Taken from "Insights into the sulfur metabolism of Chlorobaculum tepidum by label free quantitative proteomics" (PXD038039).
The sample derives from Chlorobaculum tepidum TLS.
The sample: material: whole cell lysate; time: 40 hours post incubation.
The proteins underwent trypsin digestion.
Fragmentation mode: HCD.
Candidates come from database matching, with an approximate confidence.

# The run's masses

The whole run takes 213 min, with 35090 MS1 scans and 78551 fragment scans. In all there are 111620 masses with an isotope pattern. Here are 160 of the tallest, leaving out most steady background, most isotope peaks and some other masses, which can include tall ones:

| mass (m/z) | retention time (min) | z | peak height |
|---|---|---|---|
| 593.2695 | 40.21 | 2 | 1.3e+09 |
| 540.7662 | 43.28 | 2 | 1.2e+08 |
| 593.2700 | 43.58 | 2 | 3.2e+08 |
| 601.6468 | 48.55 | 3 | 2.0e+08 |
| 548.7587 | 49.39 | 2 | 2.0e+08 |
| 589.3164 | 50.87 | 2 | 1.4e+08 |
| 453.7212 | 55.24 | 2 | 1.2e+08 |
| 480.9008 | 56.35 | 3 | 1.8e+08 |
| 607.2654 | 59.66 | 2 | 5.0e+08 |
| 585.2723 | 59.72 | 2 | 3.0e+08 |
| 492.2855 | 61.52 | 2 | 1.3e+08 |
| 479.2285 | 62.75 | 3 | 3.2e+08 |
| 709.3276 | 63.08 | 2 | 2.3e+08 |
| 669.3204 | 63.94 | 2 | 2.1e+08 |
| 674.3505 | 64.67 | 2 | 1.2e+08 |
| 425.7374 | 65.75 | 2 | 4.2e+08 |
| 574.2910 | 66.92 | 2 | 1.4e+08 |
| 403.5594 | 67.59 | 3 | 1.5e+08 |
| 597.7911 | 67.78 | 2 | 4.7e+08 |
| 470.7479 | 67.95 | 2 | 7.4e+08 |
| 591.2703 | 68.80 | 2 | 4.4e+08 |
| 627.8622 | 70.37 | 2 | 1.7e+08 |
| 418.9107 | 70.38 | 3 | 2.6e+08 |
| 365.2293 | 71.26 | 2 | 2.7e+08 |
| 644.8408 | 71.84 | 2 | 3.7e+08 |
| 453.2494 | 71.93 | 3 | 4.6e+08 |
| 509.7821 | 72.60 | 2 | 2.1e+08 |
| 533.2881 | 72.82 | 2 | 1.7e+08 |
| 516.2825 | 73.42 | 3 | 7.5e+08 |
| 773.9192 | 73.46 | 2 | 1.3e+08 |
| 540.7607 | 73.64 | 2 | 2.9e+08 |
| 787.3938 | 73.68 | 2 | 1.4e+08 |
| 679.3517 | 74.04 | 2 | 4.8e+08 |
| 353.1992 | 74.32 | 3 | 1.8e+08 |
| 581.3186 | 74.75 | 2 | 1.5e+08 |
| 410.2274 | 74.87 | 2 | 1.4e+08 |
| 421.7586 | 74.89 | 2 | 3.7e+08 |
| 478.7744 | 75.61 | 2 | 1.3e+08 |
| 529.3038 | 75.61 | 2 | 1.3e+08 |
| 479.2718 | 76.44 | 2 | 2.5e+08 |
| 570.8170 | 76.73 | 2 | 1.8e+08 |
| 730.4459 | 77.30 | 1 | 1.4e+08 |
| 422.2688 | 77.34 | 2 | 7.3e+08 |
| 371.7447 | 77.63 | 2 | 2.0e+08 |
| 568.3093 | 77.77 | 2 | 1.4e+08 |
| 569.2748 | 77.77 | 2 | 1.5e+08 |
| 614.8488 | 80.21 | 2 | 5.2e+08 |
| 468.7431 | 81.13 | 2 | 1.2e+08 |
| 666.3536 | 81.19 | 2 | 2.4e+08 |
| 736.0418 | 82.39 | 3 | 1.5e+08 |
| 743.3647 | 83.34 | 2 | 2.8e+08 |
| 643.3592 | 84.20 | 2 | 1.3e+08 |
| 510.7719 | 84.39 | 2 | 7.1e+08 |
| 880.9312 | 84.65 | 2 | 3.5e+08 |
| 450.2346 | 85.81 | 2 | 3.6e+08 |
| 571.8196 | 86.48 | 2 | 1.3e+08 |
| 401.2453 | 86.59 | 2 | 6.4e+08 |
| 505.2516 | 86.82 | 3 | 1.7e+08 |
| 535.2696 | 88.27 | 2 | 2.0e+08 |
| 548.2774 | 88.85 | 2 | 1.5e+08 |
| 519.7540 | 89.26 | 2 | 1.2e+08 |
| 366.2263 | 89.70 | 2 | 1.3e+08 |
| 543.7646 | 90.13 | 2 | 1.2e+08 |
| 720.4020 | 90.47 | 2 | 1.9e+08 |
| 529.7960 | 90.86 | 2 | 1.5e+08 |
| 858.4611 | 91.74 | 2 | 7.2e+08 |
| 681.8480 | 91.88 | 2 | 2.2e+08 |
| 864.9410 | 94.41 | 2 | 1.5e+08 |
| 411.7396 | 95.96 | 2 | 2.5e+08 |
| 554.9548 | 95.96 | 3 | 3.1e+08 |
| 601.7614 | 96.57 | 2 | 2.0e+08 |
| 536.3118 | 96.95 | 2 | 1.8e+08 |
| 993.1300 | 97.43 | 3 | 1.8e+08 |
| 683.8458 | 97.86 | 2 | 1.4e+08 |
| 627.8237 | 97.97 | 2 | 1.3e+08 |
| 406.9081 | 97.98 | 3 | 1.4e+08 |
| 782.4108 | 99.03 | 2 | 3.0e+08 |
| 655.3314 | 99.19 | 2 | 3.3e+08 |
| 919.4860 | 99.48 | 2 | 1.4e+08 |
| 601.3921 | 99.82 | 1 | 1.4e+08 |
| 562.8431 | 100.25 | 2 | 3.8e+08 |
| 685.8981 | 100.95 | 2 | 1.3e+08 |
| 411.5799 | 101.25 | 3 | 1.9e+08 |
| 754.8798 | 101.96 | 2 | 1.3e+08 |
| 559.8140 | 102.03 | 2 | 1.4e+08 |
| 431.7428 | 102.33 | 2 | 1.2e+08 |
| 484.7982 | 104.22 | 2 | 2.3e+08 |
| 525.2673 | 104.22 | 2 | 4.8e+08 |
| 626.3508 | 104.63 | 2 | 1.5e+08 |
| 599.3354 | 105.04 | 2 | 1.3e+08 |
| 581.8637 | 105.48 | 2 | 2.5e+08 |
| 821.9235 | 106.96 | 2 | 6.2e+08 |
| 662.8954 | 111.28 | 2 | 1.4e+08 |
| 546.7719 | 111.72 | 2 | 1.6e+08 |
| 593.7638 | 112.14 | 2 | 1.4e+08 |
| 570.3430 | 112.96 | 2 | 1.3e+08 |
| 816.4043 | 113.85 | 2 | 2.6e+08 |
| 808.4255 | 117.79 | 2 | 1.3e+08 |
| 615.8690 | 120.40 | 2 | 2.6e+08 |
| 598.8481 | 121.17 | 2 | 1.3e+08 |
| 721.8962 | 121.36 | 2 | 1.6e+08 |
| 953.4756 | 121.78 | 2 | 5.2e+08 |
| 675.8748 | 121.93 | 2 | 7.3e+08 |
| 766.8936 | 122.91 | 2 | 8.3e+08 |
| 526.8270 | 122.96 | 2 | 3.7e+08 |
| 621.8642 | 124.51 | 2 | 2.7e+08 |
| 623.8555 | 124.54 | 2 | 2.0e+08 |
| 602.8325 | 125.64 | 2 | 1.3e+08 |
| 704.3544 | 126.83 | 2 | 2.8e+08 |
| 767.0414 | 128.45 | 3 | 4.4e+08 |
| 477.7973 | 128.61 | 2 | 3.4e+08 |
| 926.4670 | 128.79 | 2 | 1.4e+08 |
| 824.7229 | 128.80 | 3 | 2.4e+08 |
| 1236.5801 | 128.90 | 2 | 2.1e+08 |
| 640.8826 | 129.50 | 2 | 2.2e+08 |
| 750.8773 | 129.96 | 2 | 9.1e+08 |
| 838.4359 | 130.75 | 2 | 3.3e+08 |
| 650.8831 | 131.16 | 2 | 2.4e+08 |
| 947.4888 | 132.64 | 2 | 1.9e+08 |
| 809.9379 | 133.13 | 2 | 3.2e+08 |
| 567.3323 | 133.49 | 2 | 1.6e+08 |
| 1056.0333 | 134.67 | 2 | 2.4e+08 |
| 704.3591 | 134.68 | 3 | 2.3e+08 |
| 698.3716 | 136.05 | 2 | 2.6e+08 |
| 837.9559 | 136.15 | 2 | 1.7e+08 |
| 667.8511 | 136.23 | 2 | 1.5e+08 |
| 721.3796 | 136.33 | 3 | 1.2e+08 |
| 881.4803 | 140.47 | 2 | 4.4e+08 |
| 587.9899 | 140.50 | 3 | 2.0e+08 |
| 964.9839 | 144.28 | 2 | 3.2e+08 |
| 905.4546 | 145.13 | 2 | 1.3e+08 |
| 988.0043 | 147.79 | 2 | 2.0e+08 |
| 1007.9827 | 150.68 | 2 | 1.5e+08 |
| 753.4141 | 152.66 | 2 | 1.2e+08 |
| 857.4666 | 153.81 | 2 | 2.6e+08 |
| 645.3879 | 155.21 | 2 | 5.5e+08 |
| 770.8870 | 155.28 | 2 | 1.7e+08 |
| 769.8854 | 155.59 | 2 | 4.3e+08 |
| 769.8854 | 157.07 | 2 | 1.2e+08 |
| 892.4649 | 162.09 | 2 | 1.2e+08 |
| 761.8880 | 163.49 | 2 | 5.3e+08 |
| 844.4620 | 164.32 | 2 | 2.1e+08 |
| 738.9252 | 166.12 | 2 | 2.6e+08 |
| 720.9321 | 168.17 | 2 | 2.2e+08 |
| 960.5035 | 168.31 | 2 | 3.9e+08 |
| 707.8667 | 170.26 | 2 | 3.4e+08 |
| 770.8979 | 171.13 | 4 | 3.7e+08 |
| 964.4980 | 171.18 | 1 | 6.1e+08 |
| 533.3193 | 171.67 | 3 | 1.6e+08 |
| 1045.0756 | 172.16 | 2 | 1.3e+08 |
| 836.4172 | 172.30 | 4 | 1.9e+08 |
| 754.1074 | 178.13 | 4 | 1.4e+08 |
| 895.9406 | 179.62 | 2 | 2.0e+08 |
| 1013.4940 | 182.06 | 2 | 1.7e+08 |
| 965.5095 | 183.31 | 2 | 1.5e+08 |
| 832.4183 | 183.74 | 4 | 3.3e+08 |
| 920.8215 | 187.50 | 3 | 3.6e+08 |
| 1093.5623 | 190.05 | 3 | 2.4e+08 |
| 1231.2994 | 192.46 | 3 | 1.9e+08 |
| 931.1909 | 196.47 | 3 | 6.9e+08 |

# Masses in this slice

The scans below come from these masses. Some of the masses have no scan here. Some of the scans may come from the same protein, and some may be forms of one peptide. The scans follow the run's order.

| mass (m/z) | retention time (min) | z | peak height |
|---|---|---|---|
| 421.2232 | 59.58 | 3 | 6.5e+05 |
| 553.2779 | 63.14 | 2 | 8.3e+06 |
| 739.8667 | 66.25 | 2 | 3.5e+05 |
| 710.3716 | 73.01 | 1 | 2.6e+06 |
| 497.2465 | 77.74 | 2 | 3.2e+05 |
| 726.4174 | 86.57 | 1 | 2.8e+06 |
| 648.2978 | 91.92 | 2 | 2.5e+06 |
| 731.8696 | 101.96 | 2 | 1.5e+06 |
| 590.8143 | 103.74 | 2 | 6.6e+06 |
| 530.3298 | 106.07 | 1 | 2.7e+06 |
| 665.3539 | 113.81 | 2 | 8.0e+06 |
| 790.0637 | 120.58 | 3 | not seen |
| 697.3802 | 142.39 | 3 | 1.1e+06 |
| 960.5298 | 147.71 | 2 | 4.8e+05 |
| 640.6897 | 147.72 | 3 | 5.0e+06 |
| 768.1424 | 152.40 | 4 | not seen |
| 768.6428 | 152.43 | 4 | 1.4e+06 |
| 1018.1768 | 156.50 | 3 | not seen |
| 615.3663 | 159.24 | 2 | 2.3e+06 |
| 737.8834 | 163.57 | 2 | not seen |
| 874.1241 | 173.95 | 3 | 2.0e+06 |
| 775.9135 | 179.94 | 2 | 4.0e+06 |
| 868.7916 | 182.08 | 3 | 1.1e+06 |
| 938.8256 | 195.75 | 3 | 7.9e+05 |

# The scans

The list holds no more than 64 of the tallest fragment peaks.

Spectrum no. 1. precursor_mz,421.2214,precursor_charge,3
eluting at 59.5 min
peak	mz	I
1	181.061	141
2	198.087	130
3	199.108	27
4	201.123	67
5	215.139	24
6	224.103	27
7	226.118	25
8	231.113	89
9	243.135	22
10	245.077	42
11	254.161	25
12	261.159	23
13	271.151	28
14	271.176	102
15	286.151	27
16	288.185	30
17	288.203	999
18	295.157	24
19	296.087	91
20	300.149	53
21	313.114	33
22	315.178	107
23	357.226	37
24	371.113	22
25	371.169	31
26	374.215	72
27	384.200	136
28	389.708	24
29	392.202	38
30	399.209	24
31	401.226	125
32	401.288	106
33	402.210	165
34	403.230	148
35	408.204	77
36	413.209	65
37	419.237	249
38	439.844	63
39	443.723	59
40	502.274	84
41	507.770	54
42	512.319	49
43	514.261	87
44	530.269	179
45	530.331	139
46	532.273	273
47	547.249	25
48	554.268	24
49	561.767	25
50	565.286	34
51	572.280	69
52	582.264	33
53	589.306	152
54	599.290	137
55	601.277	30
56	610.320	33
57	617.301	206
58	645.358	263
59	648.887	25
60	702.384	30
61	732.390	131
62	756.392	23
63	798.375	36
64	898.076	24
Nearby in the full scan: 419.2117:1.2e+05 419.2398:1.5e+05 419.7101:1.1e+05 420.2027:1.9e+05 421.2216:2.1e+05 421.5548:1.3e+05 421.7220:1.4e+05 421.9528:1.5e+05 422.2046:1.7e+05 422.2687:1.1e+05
Candidates, best first:
#1 RTGSQSLEDLR (confidence 0.99)
Peak annotations: internal SL 201.123, internal LE-CO 215.139, internal LE 243.135, internal ED 245.077, y2-NH3 271.176, y2 288.203, b6-H2O++ 300.149, b3 315.178, a4 374.215, b4-H2O 384.200, b4 402.210, y3 403.230, a5 502.274, y4-H2O 514.261, b5 530.269, y4 532.273, a6 589.306, b6-H2O 599.290, b6 617.301, y5 645.358, y6 732.390

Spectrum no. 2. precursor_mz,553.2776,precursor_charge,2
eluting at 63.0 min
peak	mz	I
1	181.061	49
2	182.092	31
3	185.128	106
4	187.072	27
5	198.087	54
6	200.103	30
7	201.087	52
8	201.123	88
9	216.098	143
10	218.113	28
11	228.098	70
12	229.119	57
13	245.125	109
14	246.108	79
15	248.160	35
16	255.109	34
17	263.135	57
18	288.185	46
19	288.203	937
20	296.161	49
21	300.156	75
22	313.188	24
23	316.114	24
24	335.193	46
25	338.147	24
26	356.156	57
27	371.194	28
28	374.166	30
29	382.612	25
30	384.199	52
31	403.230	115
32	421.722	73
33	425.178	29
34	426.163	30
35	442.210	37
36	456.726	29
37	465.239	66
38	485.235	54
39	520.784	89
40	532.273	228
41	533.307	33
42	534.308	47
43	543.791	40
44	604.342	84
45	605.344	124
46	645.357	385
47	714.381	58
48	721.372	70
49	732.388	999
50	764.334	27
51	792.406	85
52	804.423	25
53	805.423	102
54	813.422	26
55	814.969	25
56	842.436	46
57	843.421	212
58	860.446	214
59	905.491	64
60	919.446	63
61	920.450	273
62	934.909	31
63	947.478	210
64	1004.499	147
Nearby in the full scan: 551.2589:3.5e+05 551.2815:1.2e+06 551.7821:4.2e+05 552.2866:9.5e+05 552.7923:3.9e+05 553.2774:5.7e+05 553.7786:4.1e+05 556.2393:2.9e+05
Relative to scan 1, this peptide measures about 156.10 Da lighter. Shared peaks include that scan's y2, y3, y4, y5 and y6. Shifted by that mass: scan 1's b4 to 246.108 (b3 here), b5 to 374.166 (b4 here).
Candidates, best first:
#1 TGSQSLEDLR (confidence 0.99)
Peak annotations: internal SQ-H2O 198.087, internal SL 201.123, internal SQ 216.098, a3 218.113, b3-H2O 228.098, internal DL 229.119, b3 246.108, y2 288.203, b4-H2O 356.156, b4 374.166, y3 403.230, y7-H2O++ 421.722, y8-H2O++ 465.239, y4 532.273, y5 645.357, y6-H2O 714.381, y6 732.388, y7-H2O 842.436, y7-NH3 843.421, y7 860.446, y8 947.478, y9 1004.499
Further peaks fit a co-eluting peptide: ALDAEASGTLR, 2+, precursor 552.29. Ions: b2 185.128, b3 300.156, b4 371.194, y5 533.307, y6 604.342, y8 804.423, y9 919.446

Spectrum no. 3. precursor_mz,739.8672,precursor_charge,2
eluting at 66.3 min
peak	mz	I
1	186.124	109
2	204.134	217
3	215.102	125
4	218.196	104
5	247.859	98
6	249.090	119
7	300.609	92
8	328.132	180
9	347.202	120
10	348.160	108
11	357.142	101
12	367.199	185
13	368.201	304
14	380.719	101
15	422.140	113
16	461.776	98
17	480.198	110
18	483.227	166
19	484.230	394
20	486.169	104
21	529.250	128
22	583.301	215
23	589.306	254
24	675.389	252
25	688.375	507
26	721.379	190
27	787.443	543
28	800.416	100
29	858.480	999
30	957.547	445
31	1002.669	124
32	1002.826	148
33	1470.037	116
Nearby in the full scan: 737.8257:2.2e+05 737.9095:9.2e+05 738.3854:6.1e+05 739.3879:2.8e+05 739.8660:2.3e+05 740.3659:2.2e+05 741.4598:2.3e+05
Candidates, best first:
#1 SGETM(ox)VAVVQNATR (confidence 0.90)
Peak annotations: internal TM(ox) 249.090, y3 347.202, internal TM(ox)V 348.160, b4-H2O 357.142, y5 589.306, y6 688.375, y7 787.443, y8 858.480, y9 957.547

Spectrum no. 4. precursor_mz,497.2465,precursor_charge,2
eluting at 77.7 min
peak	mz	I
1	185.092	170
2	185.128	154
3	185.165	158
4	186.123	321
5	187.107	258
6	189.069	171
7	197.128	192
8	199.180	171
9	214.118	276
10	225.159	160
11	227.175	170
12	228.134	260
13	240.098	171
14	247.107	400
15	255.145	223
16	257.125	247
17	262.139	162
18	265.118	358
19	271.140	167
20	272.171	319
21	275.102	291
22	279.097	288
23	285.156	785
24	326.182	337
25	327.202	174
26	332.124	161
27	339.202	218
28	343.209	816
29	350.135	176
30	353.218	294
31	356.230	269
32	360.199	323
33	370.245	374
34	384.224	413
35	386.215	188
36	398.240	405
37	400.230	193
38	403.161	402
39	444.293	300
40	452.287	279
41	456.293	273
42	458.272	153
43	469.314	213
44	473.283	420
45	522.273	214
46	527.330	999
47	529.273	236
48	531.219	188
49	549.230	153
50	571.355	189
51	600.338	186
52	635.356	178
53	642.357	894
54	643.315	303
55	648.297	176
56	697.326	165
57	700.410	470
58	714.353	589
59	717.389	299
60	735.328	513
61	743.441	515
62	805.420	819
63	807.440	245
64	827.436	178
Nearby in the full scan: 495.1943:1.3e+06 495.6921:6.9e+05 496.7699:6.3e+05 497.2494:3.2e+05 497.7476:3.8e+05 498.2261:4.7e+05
Candidates, best first:
#1 GMYDAIPAR (confidence 0.98)
Peak annotations: b2 189.069, y3-NH3 326.182, y3 343.209, internal YDA 350.135, internal AIPA 353.218, y4 456.293, y5 527.330, y6 642.357, y7 805.420

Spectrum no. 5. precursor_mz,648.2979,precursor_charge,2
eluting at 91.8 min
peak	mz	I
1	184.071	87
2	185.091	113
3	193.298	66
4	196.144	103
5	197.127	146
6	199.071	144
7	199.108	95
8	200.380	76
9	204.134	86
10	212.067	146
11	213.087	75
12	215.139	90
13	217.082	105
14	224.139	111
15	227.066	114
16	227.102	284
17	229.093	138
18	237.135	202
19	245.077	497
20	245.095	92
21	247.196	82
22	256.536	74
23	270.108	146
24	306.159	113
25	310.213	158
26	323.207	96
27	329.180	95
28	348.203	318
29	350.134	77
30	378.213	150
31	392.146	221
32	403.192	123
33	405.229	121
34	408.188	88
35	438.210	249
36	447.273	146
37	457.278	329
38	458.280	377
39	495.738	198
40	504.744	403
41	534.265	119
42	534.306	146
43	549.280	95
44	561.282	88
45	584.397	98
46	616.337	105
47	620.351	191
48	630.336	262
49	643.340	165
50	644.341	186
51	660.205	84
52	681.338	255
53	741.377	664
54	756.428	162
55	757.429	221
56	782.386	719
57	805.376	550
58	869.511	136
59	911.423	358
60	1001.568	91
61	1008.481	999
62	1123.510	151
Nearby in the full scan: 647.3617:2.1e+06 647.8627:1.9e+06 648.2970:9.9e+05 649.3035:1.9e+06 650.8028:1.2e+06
Candidates, best first:
#1 ATDPETFEVMR (confidence 0.99)
Peak annotations: b3-H2O 270.108, y2 306.159, y3 405.229, y8-H2O++ 495.738, y8++ 504.744, y4 534.265, y5 681.338, y6 782.386, y7 911.423, y8 1008.481, y9 1123.510
Further peaks fit a co-eluting peptide: NNPVLIGEPGVGK, 2+, precursor 647.36. Ions: y2 204.134, b2 229.093, y5 457.278, y7 643.340, y8 756.428, y9 869.511

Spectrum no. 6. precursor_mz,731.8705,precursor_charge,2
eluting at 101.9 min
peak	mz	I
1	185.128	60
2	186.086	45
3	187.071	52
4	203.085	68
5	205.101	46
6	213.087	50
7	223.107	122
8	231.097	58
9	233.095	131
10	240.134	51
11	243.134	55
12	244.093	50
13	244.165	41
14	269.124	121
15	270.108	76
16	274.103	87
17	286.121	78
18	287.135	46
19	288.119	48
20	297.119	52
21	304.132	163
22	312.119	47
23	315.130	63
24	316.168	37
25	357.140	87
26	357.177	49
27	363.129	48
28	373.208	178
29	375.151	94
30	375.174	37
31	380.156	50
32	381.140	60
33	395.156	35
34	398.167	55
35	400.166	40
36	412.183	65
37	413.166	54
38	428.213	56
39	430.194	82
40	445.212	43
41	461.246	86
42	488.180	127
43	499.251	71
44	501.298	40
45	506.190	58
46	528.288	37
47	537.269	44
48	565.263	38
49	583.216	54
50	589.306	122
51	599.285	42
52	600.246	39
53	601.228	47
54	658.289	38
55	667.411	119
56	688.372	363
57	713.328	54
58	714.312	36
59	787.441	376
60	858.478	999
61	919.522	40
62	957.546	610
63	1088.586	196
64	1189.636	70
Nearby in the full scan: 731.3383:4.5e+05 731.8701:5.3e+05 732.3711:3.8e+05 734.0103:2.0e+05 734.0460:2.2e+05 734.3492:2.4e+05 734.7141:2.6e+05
Relative to scan 3, this peptide measures about 15.99 Da lighter. Recurring here: scan 3's y5, y6, y7, y8 and y9.
Candidates, best first:
#1 SGETMVAVVQNATR (confidence 0.99)
Peak annotations: internal NA 186.086, internal GE 187.071, internal TM-CO 205.101, internal ET-H2O 213.087, internal ET 231.097, internal TM 233.095, internal NAT-H2O 269.124, internal GET-H2O 270.108, b3 274.103, internal NAT 287.135, internal GET 288.119, b4-H2O 357.140, b4 375.151, y4 461.246, b5-H2O 488.180, b5 506.190, y5 589.306, b7-H2O 658.289, y6 688.372, y7 787.441, y8 858.478, y9 957.546, y10 1088.586, y11 1189.636

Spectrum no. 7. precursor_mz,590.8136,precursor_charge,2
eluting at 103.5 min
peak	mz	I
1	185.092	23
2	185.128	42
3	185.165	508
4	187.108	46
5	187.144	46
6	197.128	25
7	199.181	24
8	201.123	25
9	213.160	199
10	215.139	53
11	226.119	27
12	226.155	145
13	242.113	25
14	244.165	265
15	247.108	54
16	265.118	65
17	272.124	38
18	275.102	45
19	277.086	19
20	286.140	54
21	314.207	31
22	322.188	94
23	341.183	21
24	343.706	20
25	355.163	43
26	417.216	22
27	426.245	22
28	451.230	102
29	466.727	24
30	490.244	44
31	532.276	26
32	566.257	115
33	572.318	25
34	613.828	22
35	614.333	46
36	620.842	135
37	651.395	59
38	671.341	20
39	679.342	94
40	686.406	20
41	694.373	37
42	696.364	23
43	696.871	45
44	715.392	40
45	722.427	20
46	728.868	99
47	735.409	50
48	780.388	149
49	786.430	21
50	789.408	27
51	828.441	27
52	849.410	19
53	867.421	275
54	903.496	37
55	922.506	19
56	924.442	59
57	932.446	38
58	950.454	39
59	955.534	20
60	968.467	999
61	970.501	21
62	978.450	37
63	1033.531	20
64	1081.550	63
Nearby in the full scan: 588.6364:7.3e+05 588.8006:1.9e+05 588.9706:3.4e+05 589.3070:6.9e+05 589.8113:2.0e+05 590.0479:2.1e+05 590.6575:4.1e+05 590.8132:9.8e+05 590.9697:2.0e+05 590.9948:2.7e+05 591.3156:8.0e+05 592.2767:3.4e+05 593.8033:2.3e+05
Candidates, best first:
#1 VITSTLDEFR (confidence 0.99)
Peak annotations: a2 185.165, internal IT-CO 187.144, internal IT-H2O 197.128, b2 213.160, internal IT 215.139, b3 314.207, y2 322.188, y3 451.230, y9-H2O++ 532.276, y4 566.257, y5 679.342, y6 780.388, y7-H2O 849.410, y7 867.421, y8-H2O 950.454, y8 968.467, y9 1081.550

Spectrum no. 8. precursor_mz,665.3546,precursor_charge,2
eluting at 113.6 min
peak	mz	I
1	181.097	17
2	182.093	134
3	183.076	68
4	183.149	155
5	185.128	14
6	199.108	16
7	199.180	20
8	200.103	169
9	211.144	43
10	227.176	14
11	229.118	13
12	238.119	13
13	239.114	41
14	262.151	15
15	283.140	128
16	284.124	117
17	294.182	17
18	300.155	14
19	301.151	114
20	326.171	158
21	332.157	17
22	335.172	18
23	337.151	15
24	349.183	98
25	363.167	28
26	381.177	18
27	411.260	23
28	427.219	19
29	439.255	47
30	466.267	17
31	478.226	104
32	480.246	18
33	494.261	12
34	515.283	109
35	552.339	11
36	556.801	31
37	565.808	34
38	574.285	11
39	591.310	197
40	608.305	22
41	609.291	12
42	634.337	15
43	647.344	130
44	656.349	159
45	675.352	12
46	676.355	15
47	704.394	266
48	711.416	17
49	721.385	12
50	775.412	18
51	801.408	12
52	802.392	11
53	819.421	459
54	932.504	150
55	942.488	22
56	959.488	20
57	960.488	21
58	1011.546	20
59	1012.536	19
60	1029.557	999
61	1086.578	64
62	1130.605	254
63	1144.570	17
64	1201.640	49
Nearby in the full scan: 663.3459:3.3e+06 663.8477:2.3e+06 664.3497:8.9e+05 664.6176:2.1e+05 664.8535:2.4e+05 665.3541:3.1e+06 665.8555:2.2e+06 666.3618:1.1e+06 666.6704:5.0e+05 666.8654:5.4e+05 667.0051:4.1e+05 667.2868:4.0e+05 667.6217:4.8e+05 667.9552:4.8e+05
Candidates, best first:
#1 QATPIDIIESSR (confidence 0.99)
Peak annotations: internal TP-H2O 181.097, b2-H2O 182.093, b2-NH3 183.076, internal PI-CO 183.149, internal TP 199.108, internal II-CO 199.180, b2 200.103, internal PI 211.144, internal II 227.176, internal ID 229.118, y2 262.151, b3-H2O 283.140, b3-NH3 284.124, b3 301.151, internal PID 326.171, y3-NH3 332.157, y3 349.183, b4-NH3 381.177, internal TPID 427.219, internal PIDI 439.255, y4 478.226, b5-NH3 494.261, y9++ 515.283, internal PIDII 552.339, y10-H2O++ 556.801, y10++ 565.808, y5-NH3 574.285, y5 591.310, b6-H2O 608.305, b6-NH3 609.291, precursor-H2O++ 656.349, y6 704.394, b7-H2O 721.385, y7-H2O 801.408, y7-NH3 802.392, y7 819.421, y8 932.504, y9-H2O 1011.546, y9-NH3 1012.536, y9 1029.557, y10 1130.605, y11 1201.640

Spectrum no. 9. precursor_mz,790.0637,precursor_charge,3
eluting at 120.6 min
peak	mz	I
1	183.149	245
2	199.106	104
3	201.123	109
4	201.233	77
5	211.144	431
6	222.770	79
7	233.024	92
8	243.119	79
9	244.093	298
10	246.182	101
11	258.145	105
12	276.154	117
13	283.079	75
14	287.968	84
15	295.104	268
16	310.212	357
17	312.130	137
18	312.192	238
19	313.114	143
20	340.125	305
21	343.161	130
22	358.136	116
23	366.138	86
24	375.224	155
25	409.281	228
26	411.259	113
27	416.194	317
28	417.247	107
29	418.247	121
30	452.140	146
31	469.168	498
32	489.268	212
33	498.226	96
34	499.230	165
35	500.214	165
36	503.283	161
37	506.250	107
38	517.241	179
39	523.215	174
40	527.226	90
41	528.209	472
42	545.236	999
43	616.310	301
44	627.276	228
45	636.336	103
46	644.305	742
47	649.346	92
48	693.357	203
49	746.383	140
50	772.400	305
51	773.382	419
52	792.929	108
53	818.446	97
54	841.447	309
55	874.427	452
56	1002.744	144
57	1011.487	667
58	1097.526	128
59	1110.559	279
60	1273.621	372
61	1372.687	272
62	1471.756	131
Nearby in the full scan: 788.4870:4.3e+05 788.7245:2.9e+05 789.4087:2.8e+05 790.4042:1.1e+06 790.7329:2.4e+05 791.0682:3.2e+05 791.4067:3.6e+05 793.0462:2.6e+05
Candidates, best first:
#1 EGGNEVTPLVVYVHGAQDQVEK (confidence 0.99)
Peak annotations: b3 244.093, y2-H2O 258.145, y2 276.154, internal PLV 310.212, internal TPL 312.192, b4-H2O 340.125, internal NEV 343.161, b4 358.136, y3 375.224, internal PLVV 409.281, internal VTPL 411.259, b5-H2O 469.168, y4 503.283, y9++ 506.250, y14++ 792.929, y15++ 841.447, y8 874.427, y9 1011.487, y10 1110.559, y11 1273.621, y12 1372.687, y13 1471.756

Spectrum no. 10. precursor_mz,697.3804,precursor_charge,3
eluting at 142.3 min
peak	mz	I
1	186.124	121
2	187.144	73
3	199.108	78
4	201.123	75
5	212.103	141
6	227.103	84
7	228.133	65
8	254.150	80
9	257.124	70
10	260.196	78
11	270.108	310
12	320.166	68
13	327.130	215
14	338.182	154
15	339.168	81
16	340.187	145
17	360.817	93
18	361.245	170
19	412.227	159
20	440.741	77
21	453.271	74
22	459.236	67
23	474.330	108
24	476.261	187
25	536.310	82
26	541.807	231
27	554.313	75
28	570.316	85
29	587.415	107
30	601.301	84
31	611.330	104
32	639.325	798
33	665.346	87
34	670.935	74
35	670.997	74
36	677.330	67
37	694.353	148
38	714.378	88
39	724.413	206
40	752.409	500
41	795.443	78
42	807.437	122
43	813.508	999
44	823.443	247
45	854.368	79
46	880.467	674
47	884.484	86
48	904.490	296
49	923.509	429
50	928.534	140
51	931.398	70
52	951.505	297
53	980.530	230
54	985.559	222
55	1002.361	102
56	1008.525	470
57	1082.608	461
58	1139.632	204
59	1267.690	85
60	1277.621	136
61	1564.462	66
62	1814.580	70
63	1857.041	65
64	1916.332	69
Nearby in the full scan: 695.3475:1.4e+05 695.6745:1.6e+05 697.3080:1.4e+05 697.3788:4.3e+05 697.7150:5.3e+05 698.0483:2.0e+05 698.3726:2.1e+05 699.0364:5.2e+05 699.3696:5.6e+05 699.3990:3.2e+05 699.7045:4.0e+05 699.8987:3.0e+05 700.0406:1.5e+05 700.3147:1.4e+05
Candidates, best first:
#1 RGYVYIAGAGPGDPELLTLK (confidence 0.99)
Peak annotations: internal PE-CO 199.108, internal GPG 212.103, internal PE 227.103, internal AGAG 257.124, y2 260.196, internal PGD 270.108, b5++ 320.166, internal GPGD 327.130, internal PEL 340.187, y3 361.245, b7++ 412.227, b8++ 440.741, internal PELL 453.271, b4-NH3 459.236, y4 474.330, b4 476.261, y10++ 541.807, y11++ 570.316, y5 587.415, a5 611.330, b5 639.325, a6 724.413, b6 752.409, y7 813.508, b7 823.443, b8 880.467, a9 923.509, y8 928.534, b9 951.505, a10 980.530, y9 985.559, b10 1008.525, y10 1082.608, y11 1139.632, y13 1267.690, b13 1277.621

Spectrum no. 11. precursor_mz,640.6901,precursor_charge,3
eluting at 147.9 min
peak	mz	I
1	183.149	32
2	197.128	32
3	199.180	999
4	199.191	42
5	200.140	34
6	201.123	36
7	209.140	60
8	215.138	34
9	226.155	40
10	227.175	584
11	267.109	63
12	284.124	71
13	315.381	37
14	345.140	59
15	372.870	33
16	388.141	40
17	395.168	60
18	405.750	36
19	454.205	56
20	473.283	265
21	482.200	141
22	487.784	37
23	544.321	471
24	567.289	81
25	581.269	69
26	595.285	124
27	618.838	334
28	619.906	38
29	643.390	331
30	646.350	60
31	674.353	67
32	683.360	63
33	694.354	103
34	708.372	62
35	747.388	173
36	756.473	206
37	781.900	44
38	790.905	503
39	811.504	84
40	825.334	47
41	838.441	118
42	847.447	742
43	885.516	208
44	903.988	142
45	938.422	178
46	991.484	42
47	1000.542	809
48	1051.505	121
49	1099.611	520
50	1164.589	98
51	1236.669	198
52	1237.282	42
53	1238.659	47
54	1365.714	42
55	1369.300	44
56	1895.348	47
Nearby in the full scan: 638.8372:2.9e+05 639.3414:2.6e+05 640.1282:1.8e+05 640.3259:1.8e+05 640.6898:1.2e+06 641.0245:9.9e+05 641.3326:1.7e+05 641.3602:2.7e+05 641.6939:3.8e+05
Candidates, best first:
#1 ILLSGAEHVDELVAGQLR (confidence 0.99)
Peak annotations: a2 199.180, internal LS 201.123, b2 227.175, internal EH 267.109, internal SGAE 345.140, internal GAEH 395.168, y4 473.283, y5 544.321, y11++ 618.838, y6 643.390, y12-H2O++ 674.353, y12++ 683.360, y14++ 747.388, y7 756.473, y15-H2O++ 781.900, y15++ 790.905, y16-H2O++ 838.441, y16++ 847.447, y8 885.516, y17++ 903.988, y9 1000.542, y10 1099.611, b11 1164.589, y11 1236.669, y12 1365.714

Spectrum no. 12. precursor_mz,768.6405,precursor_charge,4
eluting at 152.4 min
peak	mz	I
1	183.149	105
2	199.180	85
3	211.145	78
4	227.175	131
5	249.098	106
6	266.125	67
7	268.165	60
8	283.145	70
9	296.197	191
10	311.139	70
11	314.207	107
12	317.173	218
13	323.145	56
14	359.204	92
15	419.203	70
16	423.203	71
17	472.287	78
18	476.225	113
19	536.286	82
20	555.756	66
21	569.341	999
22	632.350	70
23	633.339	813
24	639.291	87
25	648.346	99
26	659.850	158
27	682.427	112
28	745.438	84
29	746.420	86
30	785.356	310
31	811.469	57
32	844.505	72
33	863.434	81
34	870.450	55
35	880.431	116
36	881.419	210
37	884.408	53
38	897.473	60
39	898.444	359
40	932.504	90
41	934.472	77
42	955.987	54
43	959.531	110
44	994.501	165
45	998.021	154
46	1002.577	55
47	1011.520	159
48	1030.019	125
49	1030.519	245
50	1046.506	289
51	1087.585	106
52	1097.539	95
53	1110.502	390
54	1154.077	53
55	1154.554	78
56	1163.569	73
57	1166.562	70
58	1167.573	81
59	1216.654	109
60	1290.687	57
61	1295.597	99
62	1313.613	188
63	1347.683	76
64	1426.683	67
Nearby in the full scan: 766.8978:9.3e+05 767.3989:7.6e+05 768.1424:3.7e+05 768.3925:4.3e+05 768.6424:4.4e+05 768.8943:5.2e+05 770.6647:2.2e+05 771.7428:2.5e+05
Candidates, best first:
#1 QHGIGYEIIPGITAAHGASAYSEIPLTM(ox)R at M+2 (confidence 0.90)
Peak annotations: b2-NH3 249.098, b2 266.125, internal IPG 268.165, y5++ 317.173, b3 323.145, y3-CH4SO 359.204, b4-NH3 419.203, y3 423.203, y4-CH4SO 472.287, b5-NH3 476.225, y4 536.286, y5-CH4SO 569.341, y5 633.339, b6-NH3 639.291, y6-CH4SO 682.427, y6 746.420, b7 785.356, y7-CH4SO 811.469, a8 870.450, b8-H2O 880.431, b8-NH3 881.419, b8 898.444, b9-NH3 994.501, y20-CH4SO++ 998.021, b9 1011.520, y20++ 1030.019, y20++ iso1 1030.519, y13-CH4SO 1347.683

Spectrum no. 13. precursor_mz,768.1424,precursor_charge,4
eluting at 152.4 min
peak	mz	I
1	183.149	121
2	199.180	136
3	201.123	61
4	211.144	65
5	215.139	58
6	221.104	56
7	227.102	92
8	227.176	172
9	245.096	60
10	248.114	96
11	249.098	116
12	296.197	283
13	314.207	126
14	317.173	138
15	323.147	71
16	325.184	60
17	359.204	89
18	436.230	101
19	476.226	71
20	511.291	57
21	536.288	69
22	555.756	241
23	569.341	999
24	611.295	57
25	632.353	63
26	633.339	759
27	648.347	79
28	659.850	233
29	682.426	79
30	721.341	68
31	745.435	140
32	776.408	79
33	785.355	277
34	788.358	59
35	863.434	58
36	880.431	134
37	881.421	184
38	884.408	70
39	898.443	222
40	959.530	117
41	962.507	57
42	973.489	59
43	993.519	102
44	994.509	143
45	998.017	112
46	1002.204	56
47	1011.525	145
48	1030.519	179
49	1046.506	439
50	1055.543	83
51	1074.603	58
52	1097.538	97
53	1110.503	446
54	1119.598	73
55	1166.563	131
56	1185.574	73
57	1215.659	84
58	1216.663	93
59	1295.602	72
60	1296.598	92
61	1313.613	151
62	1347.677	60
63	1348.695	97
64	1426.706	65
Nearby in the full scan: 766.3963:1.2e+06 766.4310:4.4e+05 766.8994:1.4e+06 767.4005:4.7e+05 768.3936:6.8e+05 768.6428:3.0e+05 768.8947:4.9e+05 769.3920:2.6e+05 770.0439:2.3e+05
Candidates, best first:
#1 QHGIGYEIIPGITAAHGASAYSEIPLTM(ox)R (confidence 0.90)
Peak annotations: b2-H2O 248.114, b2-NH3 249.098, y5++ 317.173, b3 323.147, y3-CH4SO 359.204, b4 436.230, b5-NH3 476.226, internal PGITAA 511.291, y4 536.288, y5-CH4SO 569.341, y5 633.339, y6-CH4SO 682.426, b7 785.355, b8-H2O 880.431, b8-NH3 881.421, b8 898.443, b9-H2O 993.519, b9-NH3 994.509, b9 1011.525
Further peaks fit a co-eluting peptide: RFQTVIVDQPSVEDTVSILR, 3+, precursor 768.09. Ions: b5 632.353, b6 745.435, b8 959.530, y11 1215.659

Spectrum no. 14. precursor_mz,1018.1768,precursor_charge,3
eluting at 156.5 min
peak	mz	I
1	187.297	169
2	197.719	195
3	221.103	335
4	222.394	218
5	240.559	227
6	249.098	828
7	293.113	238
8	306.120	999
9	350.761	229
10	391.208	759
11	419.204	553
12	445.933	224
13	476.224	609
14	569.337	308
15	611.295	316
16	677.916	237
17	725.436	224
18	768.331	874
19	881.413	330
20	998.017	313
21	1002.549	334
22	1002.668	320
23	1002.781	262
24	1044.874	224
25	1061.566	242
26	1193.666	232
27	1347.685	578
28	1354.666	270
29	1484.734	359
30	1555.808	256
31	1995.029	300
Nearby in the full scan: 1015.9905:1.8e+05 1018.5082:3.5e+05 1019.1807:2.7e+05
Against scan 13, the neutral mass is about 17.03 Da lighter. Moved by the same mass: scan 13's b3 to 306.120, b4 to 419.204, b7 to 768.331, b8 to 881.413.
Candidates, best first:
#1 (pyro)-QHGIGYEIIPGITAAHGASAYSEIPLTM(ox)R (confidence 0.90)
Peak annotations: a2 221.103, b2 249.098, internal YE 293.113, b3 306.120, a4 391.208, b4 419.204, b5 476.224, y5-CH4SO 569.337, b7 768.331, b8 881.413, y9-CH4SO 1061.566, y13-CH4SO 1347.685, y12 1354.666, y20-CH4SO 1995.029

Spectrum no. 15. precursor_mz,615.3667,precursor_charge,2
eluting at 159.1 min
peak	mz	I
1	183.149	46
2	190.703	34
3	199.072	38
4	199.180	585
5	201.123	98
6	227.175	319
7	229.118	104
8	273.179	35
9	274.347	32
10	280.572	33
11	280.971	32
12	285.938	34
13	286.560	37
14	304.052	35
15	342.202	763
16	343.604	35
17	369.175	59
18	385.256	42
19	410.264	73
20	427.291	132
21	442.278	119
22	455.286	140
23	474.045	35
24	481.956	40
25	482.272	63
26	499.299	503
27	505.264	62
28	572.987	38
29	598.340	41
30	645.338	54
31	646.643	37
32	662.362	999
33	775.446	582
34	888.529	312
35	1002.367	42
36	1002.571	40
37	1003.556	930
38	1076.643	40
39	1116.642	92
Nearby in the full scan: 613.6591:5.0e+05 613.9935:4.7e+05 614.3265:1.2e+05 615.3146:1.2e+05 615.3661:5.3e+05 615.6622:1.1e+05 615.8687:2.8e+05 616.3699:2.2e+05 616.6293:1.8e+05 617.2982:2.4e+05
Candidates, best first:
#1 LLDLLYGGPLR (confidence 0.99)
Peak annotations: a2 199.180, internal LD-CO 201.123, b2 227.175, internal LD 229.118, b3 342.202, y3 385.256, a4 427.291, y4 442.278, b4 455.286, y5-NH3 482.272, y5 499.299, internal DLLY 505.264, y6-NH3 645.338, y6 662.362, y7 775.446, y8 888.529, y9 1003.556, y10 1116.642

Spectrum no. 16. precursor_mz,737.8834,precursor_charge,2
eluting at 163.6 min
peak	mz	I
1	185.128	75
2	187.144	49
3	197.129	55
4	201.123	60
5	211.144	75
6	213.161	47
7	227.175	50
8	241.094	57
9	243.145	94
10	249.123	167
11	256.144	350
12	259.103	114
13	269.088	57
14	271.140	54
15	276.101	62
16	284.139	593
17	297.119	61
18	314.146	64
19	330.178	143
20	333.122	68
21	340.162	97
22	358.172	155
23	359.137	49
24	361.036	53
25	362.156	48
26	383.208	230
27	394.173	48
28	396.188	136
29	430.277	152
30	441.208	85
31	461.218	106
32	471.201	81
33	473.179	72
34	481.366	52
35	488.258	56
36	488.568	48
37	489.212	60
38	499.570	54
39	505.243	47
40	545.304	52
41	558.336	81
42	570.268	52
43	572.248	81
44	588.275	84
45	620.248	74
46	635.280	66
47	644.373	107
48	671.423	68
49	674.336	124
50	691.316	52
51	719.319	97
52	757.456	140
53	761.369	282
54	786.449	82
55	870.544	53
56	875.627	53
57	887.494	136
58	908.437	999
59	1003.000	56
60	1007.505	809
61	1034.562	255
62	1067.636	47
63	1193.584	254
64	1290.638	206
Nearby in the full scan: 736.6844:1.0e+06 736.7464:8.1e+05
Candidates, best first:
#1 AIPWVFSWNQAR (confidence 0.99)
Peak annotations: b2 185.128, internal NQA 314.146, internal PWV 383.208, y4 488.258, y5 674.336, y6 761.369, y7 908.437, y8 1007.505, y9 1193.584, y10 1290.638

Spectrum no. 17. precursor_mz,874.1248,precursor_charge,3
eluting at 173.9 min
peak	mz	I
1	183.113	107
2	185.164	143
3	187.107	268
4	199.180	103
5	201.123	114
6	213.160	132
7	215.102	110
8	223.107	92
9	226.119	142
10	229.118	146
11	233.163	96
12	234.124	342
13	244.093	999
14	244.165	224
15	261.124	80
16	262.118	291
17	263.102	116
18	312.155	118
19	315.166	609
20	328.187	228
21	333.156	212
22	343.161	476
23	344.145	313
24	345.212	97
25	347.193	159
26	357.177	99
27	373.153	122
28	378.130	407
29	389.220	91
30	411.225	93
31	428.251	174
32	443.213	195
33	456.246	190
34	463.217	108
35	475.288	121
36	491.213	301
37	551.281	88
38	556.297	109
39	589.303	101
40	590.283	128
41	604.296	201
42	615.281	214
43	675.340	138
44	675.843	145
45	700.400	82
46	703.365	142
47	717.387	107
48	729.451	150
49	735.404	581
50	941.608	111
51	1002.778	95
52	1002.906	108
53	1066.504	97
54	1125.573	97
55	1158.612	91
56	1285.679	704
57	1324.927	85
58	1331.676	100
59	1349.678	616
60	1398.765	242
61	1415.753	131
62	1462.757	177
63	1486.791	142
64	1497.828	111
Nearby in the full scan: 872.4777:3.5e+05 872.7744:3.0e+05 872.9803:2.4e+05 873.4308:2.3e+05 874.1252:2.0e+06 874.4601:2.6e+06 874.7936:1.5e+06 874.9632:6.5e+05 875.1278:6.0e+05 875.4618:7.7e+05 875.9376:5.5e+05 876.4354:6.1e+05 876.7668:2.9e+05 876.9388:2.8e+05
Candidates, best first:
#1 GADVILFDDLVLPQM(ox)LEPYKAEK (confidence 0.90)
Peak annotations: b3 244.093, a4 315.166, internal DVI 328.187, b4 343.161, internal DDL 344.145, y3 347.193, internal PQM(ox) 373.153, internal FDD 378.130, internal PYK 389.220, a5 428.251, internal DDLV 443.213, b5 456.246, y4 475.288, internal LFDD 491.213, internal PYKAE 589.303, internal PQM(ox)LE 615.281, y11++ 675.340, y11++ iso1 675.843, y6-H2O 717.387, y6 735.404, b11 1158.612, y11-CH4SO 1285.679, y11-H2O 1331.676, y11 1349.678, y12-CH4SO 1398.765, y12 1462.757, y13-CH4SO 1497.828
Further peaks fit a co-eluting peptide: NFAETDEVLASILTPK, 2+, precursor 874.46. Ions: y2 244.165, b2 262.118, b3 333.156, y3 345.212, y7 729.451, y9 941.608, y14 1486.791

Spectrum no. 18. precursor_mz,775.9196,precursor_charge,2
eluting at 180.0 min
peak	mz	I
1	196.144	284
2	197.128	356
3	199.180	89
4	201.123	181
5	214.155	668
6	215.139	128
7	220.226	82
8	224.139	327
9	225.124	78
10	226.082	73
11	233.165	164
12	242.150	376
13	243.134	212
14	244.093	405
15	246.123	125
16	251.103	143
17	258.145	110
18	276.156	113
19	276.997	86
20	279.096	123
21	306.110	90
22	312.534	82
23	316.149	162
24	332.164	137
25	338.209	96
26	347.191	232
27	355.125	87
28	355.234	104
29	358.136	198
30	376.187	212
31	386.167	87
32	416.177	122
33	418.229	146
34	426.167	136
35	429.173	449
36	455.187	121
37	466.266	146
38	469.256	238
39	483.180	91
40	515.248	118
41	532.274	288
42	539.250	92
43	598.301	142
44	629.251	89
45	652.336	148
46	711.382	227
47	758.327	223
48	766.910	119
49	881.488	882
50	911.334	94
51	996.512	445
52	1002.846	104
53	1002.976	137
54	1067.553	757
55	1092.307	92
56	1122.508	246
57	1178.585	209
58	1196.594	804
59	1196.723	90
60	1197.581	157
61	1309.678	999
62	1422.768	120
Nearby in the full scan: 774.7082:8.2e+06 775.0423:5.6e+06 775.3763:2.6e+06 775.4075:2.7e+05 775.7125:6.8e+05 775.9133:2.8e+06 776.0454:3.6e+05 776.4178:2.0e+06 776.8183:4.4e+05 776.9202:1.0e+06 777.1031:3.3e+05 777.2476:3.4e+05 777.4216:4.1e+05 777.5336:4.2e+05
Candidates, best first:
#1 QLIEADGLLEFFR (confidence 0.90)
Peak annotations: a2 214.155, internal IE-CO 215.139, b2-H2O 224.139, b2-NH3 225.124, b2 242.150, internal IE 243.134, internal ADG 244.093, b3-NH3 338.209, b3 355.234, b4-H2O 466.266, y3 469.256, y4 598.301, b6-H2O 652.336, y5 711.382, precursor-H2O++ 766.910, y7 881.488, y8 996.512, y9 1067.553, y10-H2O 1178.585, y10 1196.594, y11 1309.678, y12 1422.768

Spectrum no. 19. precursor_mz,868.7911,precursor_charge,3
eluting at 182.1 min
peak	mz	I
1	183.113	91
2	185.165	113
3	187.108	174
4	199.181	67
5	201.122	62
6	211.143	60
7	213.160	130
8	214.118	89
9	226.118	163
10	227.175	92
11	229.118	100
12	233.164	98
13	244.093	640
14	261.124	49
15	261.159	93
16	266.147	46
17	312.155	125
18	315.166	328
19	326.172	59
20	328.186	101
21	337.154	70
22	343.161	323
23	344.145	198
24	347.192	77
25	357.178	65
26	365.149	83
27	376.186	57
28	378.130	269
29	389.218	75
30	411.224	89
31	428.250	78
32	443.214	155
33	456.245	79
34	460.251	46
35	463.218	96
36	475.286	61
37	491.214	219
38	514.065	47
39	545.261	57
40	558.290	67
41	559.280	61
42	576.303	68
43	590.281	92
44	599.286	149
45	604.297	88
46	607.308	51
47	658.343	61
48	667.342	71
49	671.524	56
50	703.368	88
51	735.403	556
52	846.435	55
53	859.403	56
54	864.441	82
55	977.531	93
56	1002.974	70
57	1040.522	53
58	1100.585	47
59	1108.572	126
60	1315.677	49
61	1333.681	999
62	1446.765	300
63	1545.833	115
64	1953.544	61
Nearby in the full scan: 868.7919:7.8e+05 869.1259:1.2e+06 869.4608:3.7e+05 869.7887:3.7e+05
Against scan 17, the neutral mass is about 16.00 Da lighter. Shared peaks include that scan's b3, b4, b5, y3, y4 and y6. Shifted by that mass, divided by the ion's charge: that scan's y11 to 1333.681, y11++ to 667.342, y12 to 1446.765.
Candidates, best first:
#1 GADVILFDDLVLPQMLEPYKAEK (confidence 0.99)
Peak annotations: internal VI-CO 185.165, internal IL-CO 199.181, internal DL-CO 201.122, internal LP 211.143, internal VI 213.160, internal PQ 226.118, internal IL 227.175, internal DL 229.118, internal LF-CO 233.164, b3 244.093, internal PY 261.124, internal LF 261.159, a4 315.166, internal DVI 328.186, b4 343.161, internal DDL 344.145, y3 347.192, internal LFD 376.186, internal FDD 378.130, internal PYK 389.218, a5 428.250, internal DDLV 443.214, b5 456.245, y4 475.286, internal LFDD 491.214, internal PQMLE 599.286, y11-H2O++ 658.343, y11++ 667.342, y6 735.403, y7-H2O 846.435, y7 864.441, y8 977.531, y9 1108.572, y11-H2O 1315.677, y11 1333.681, y12 1446.765, y13 1545.833

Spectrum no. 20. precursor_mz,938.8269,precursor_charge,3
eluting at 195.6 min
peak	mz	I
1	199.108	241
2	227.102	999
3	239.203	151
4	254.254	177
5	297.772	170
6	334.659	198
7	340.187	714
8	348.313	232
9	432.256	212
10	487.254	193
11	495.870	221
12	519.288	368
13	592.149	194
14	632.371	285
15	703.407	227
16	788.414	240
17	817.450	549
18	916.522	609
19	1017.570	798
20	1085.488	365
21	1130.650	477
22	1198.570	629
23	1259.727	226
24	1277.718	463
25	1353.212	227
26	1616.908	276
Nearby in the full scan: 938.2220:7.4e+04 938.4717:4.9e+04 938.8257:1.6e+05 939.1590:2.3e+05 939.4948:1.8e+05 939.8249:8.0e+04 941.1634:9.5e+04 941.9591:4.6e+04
Candidates, best first:
#1 ASGNEQQADALLPELFLTVNAISSGLR (confidence 0.90)
Peak annotations: internal PE-CO 199.108, internal PE 227.102, internal LPE 340.187, y4 432.256, internal PELF 487.254, y5 519.288, y6 632.371, y7 703.407, y8 817.450, y9 916.522, y10 1017.570, b11 1085.488, y11 1130.650, b12 1198.570, y12 1277.718, y15 1616.908

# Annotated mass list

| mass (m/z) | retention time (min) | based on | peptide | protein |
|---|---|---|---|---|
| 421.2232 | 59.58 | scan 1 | RTGSQSLEDLR | ppc |
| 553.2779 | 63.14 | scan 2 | TGSQSLEDLR | ppc |
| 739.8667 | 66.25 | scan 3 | SGETM(ox)VAVVQNATR | uroporphyrinogen-III C-methyltransferase (Q8KAC5) |
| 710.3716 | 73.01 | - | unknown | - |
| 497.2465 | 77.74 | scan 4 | GMYDAIPAR | uroporphyrinogen-III C-methyltransferase (Q8KAC5) |
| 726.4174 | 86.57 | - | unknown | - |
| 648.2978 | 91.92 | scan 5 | ATDPETFEVMR | ppc |
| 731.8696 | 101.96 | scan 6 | SGETMVAVVQNATR | uroporphyrinogen-III C-methyltransferase (Q8KAC5) |
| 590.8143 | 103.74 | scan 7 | VITSTLDEFR | uroporphyrinogen-III C-methyltransferase (Q8KAC5) |
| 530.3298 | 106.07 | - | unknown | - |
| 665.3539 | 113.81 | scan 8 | QATPIDIIESSR | ppc |
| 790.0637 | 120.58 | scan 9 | EGGNEVTPLVVYVHGAQDQVEK | uroporphyrinogen-III C-methyltransferase (Q8KAC5) |
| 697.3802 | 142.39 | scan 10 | RGYVYIAGAGPGDPELLTLK | uroporphyrinogen-III C-methyltransferase (Q8KAC5) |
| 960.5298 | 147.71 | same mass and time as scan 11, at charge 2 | ILLSGAEHVDELVAGQLR | uroporphyrinogen-III C-methyltransferase (Q8KAC5) |
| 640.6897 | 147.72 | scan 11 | ILLSGAEHVDELVAGQLR | uroporphyrinogen-III C-methyltransferase (Q8KAC5) |
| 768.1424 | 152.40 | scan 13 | QHGIGYEIIPGITAAHGASAYSEIPLTM(ox)R | uroporphyrinogen-III C-methyltransferase (Q8KAC5) |
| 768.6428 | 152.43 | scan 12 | QHGIGYEIIPGITAAHGASAYSEIPLTM(ox)R at M+2 | uroporphyrinogen-III C-methyltransferase (Q8KAC5) |
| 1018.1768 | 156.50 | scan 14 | (pyro)-QHGIGYEIIPGITAAHGASAYSEIPLTM(ox)R | uroporphyrinogen-III C-methyltransferase (Q8KAC5) |
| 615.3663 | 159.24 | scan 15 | LLDLLYGGPLR | ppc |
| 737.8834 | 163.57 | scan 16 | AIPWVFSWNQAR | ppc |
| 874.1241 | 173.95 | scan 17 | GADVILFDDLVLPQM(ox)LEPYKAEK | uroporphyrinogen-III C-methyltransferase (Q8KAC5) |
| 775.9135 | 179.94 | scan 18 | QLIEADGLLEFFR | ppc |
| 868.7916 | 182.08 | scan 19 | GADVILFDDLVLPQMLEPYKAEK | uroporphyrinogen-III C-methyltransferase (Q8KAC5) |
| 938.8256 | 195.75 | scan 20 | ASGNEQQADALLPELFLTVNAISSGLR | ppc |

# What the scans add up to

- Scans 1, 2, 5, 8, 15, 16, 18 and 20: 8 peptides of Phosphoenolpyruvate carboxylase (ppc, Q8KBZ2). These scans cover residues 699-723, 731-753, 771-781, 839-849 and 885-911 of its 914 residues.
- Scans 3, 4, 6, 7, 9, 10, 11, 12, 13, 14, 17 and 19: 8 peptides of uroporphyrinogen-III C-methyltransferase (CT2238, Q8KAC5). These scans cover residues 15-34, 41-63, 117-145, 192-205, 210-219, 372-411 and 433-441 of its 461 residues.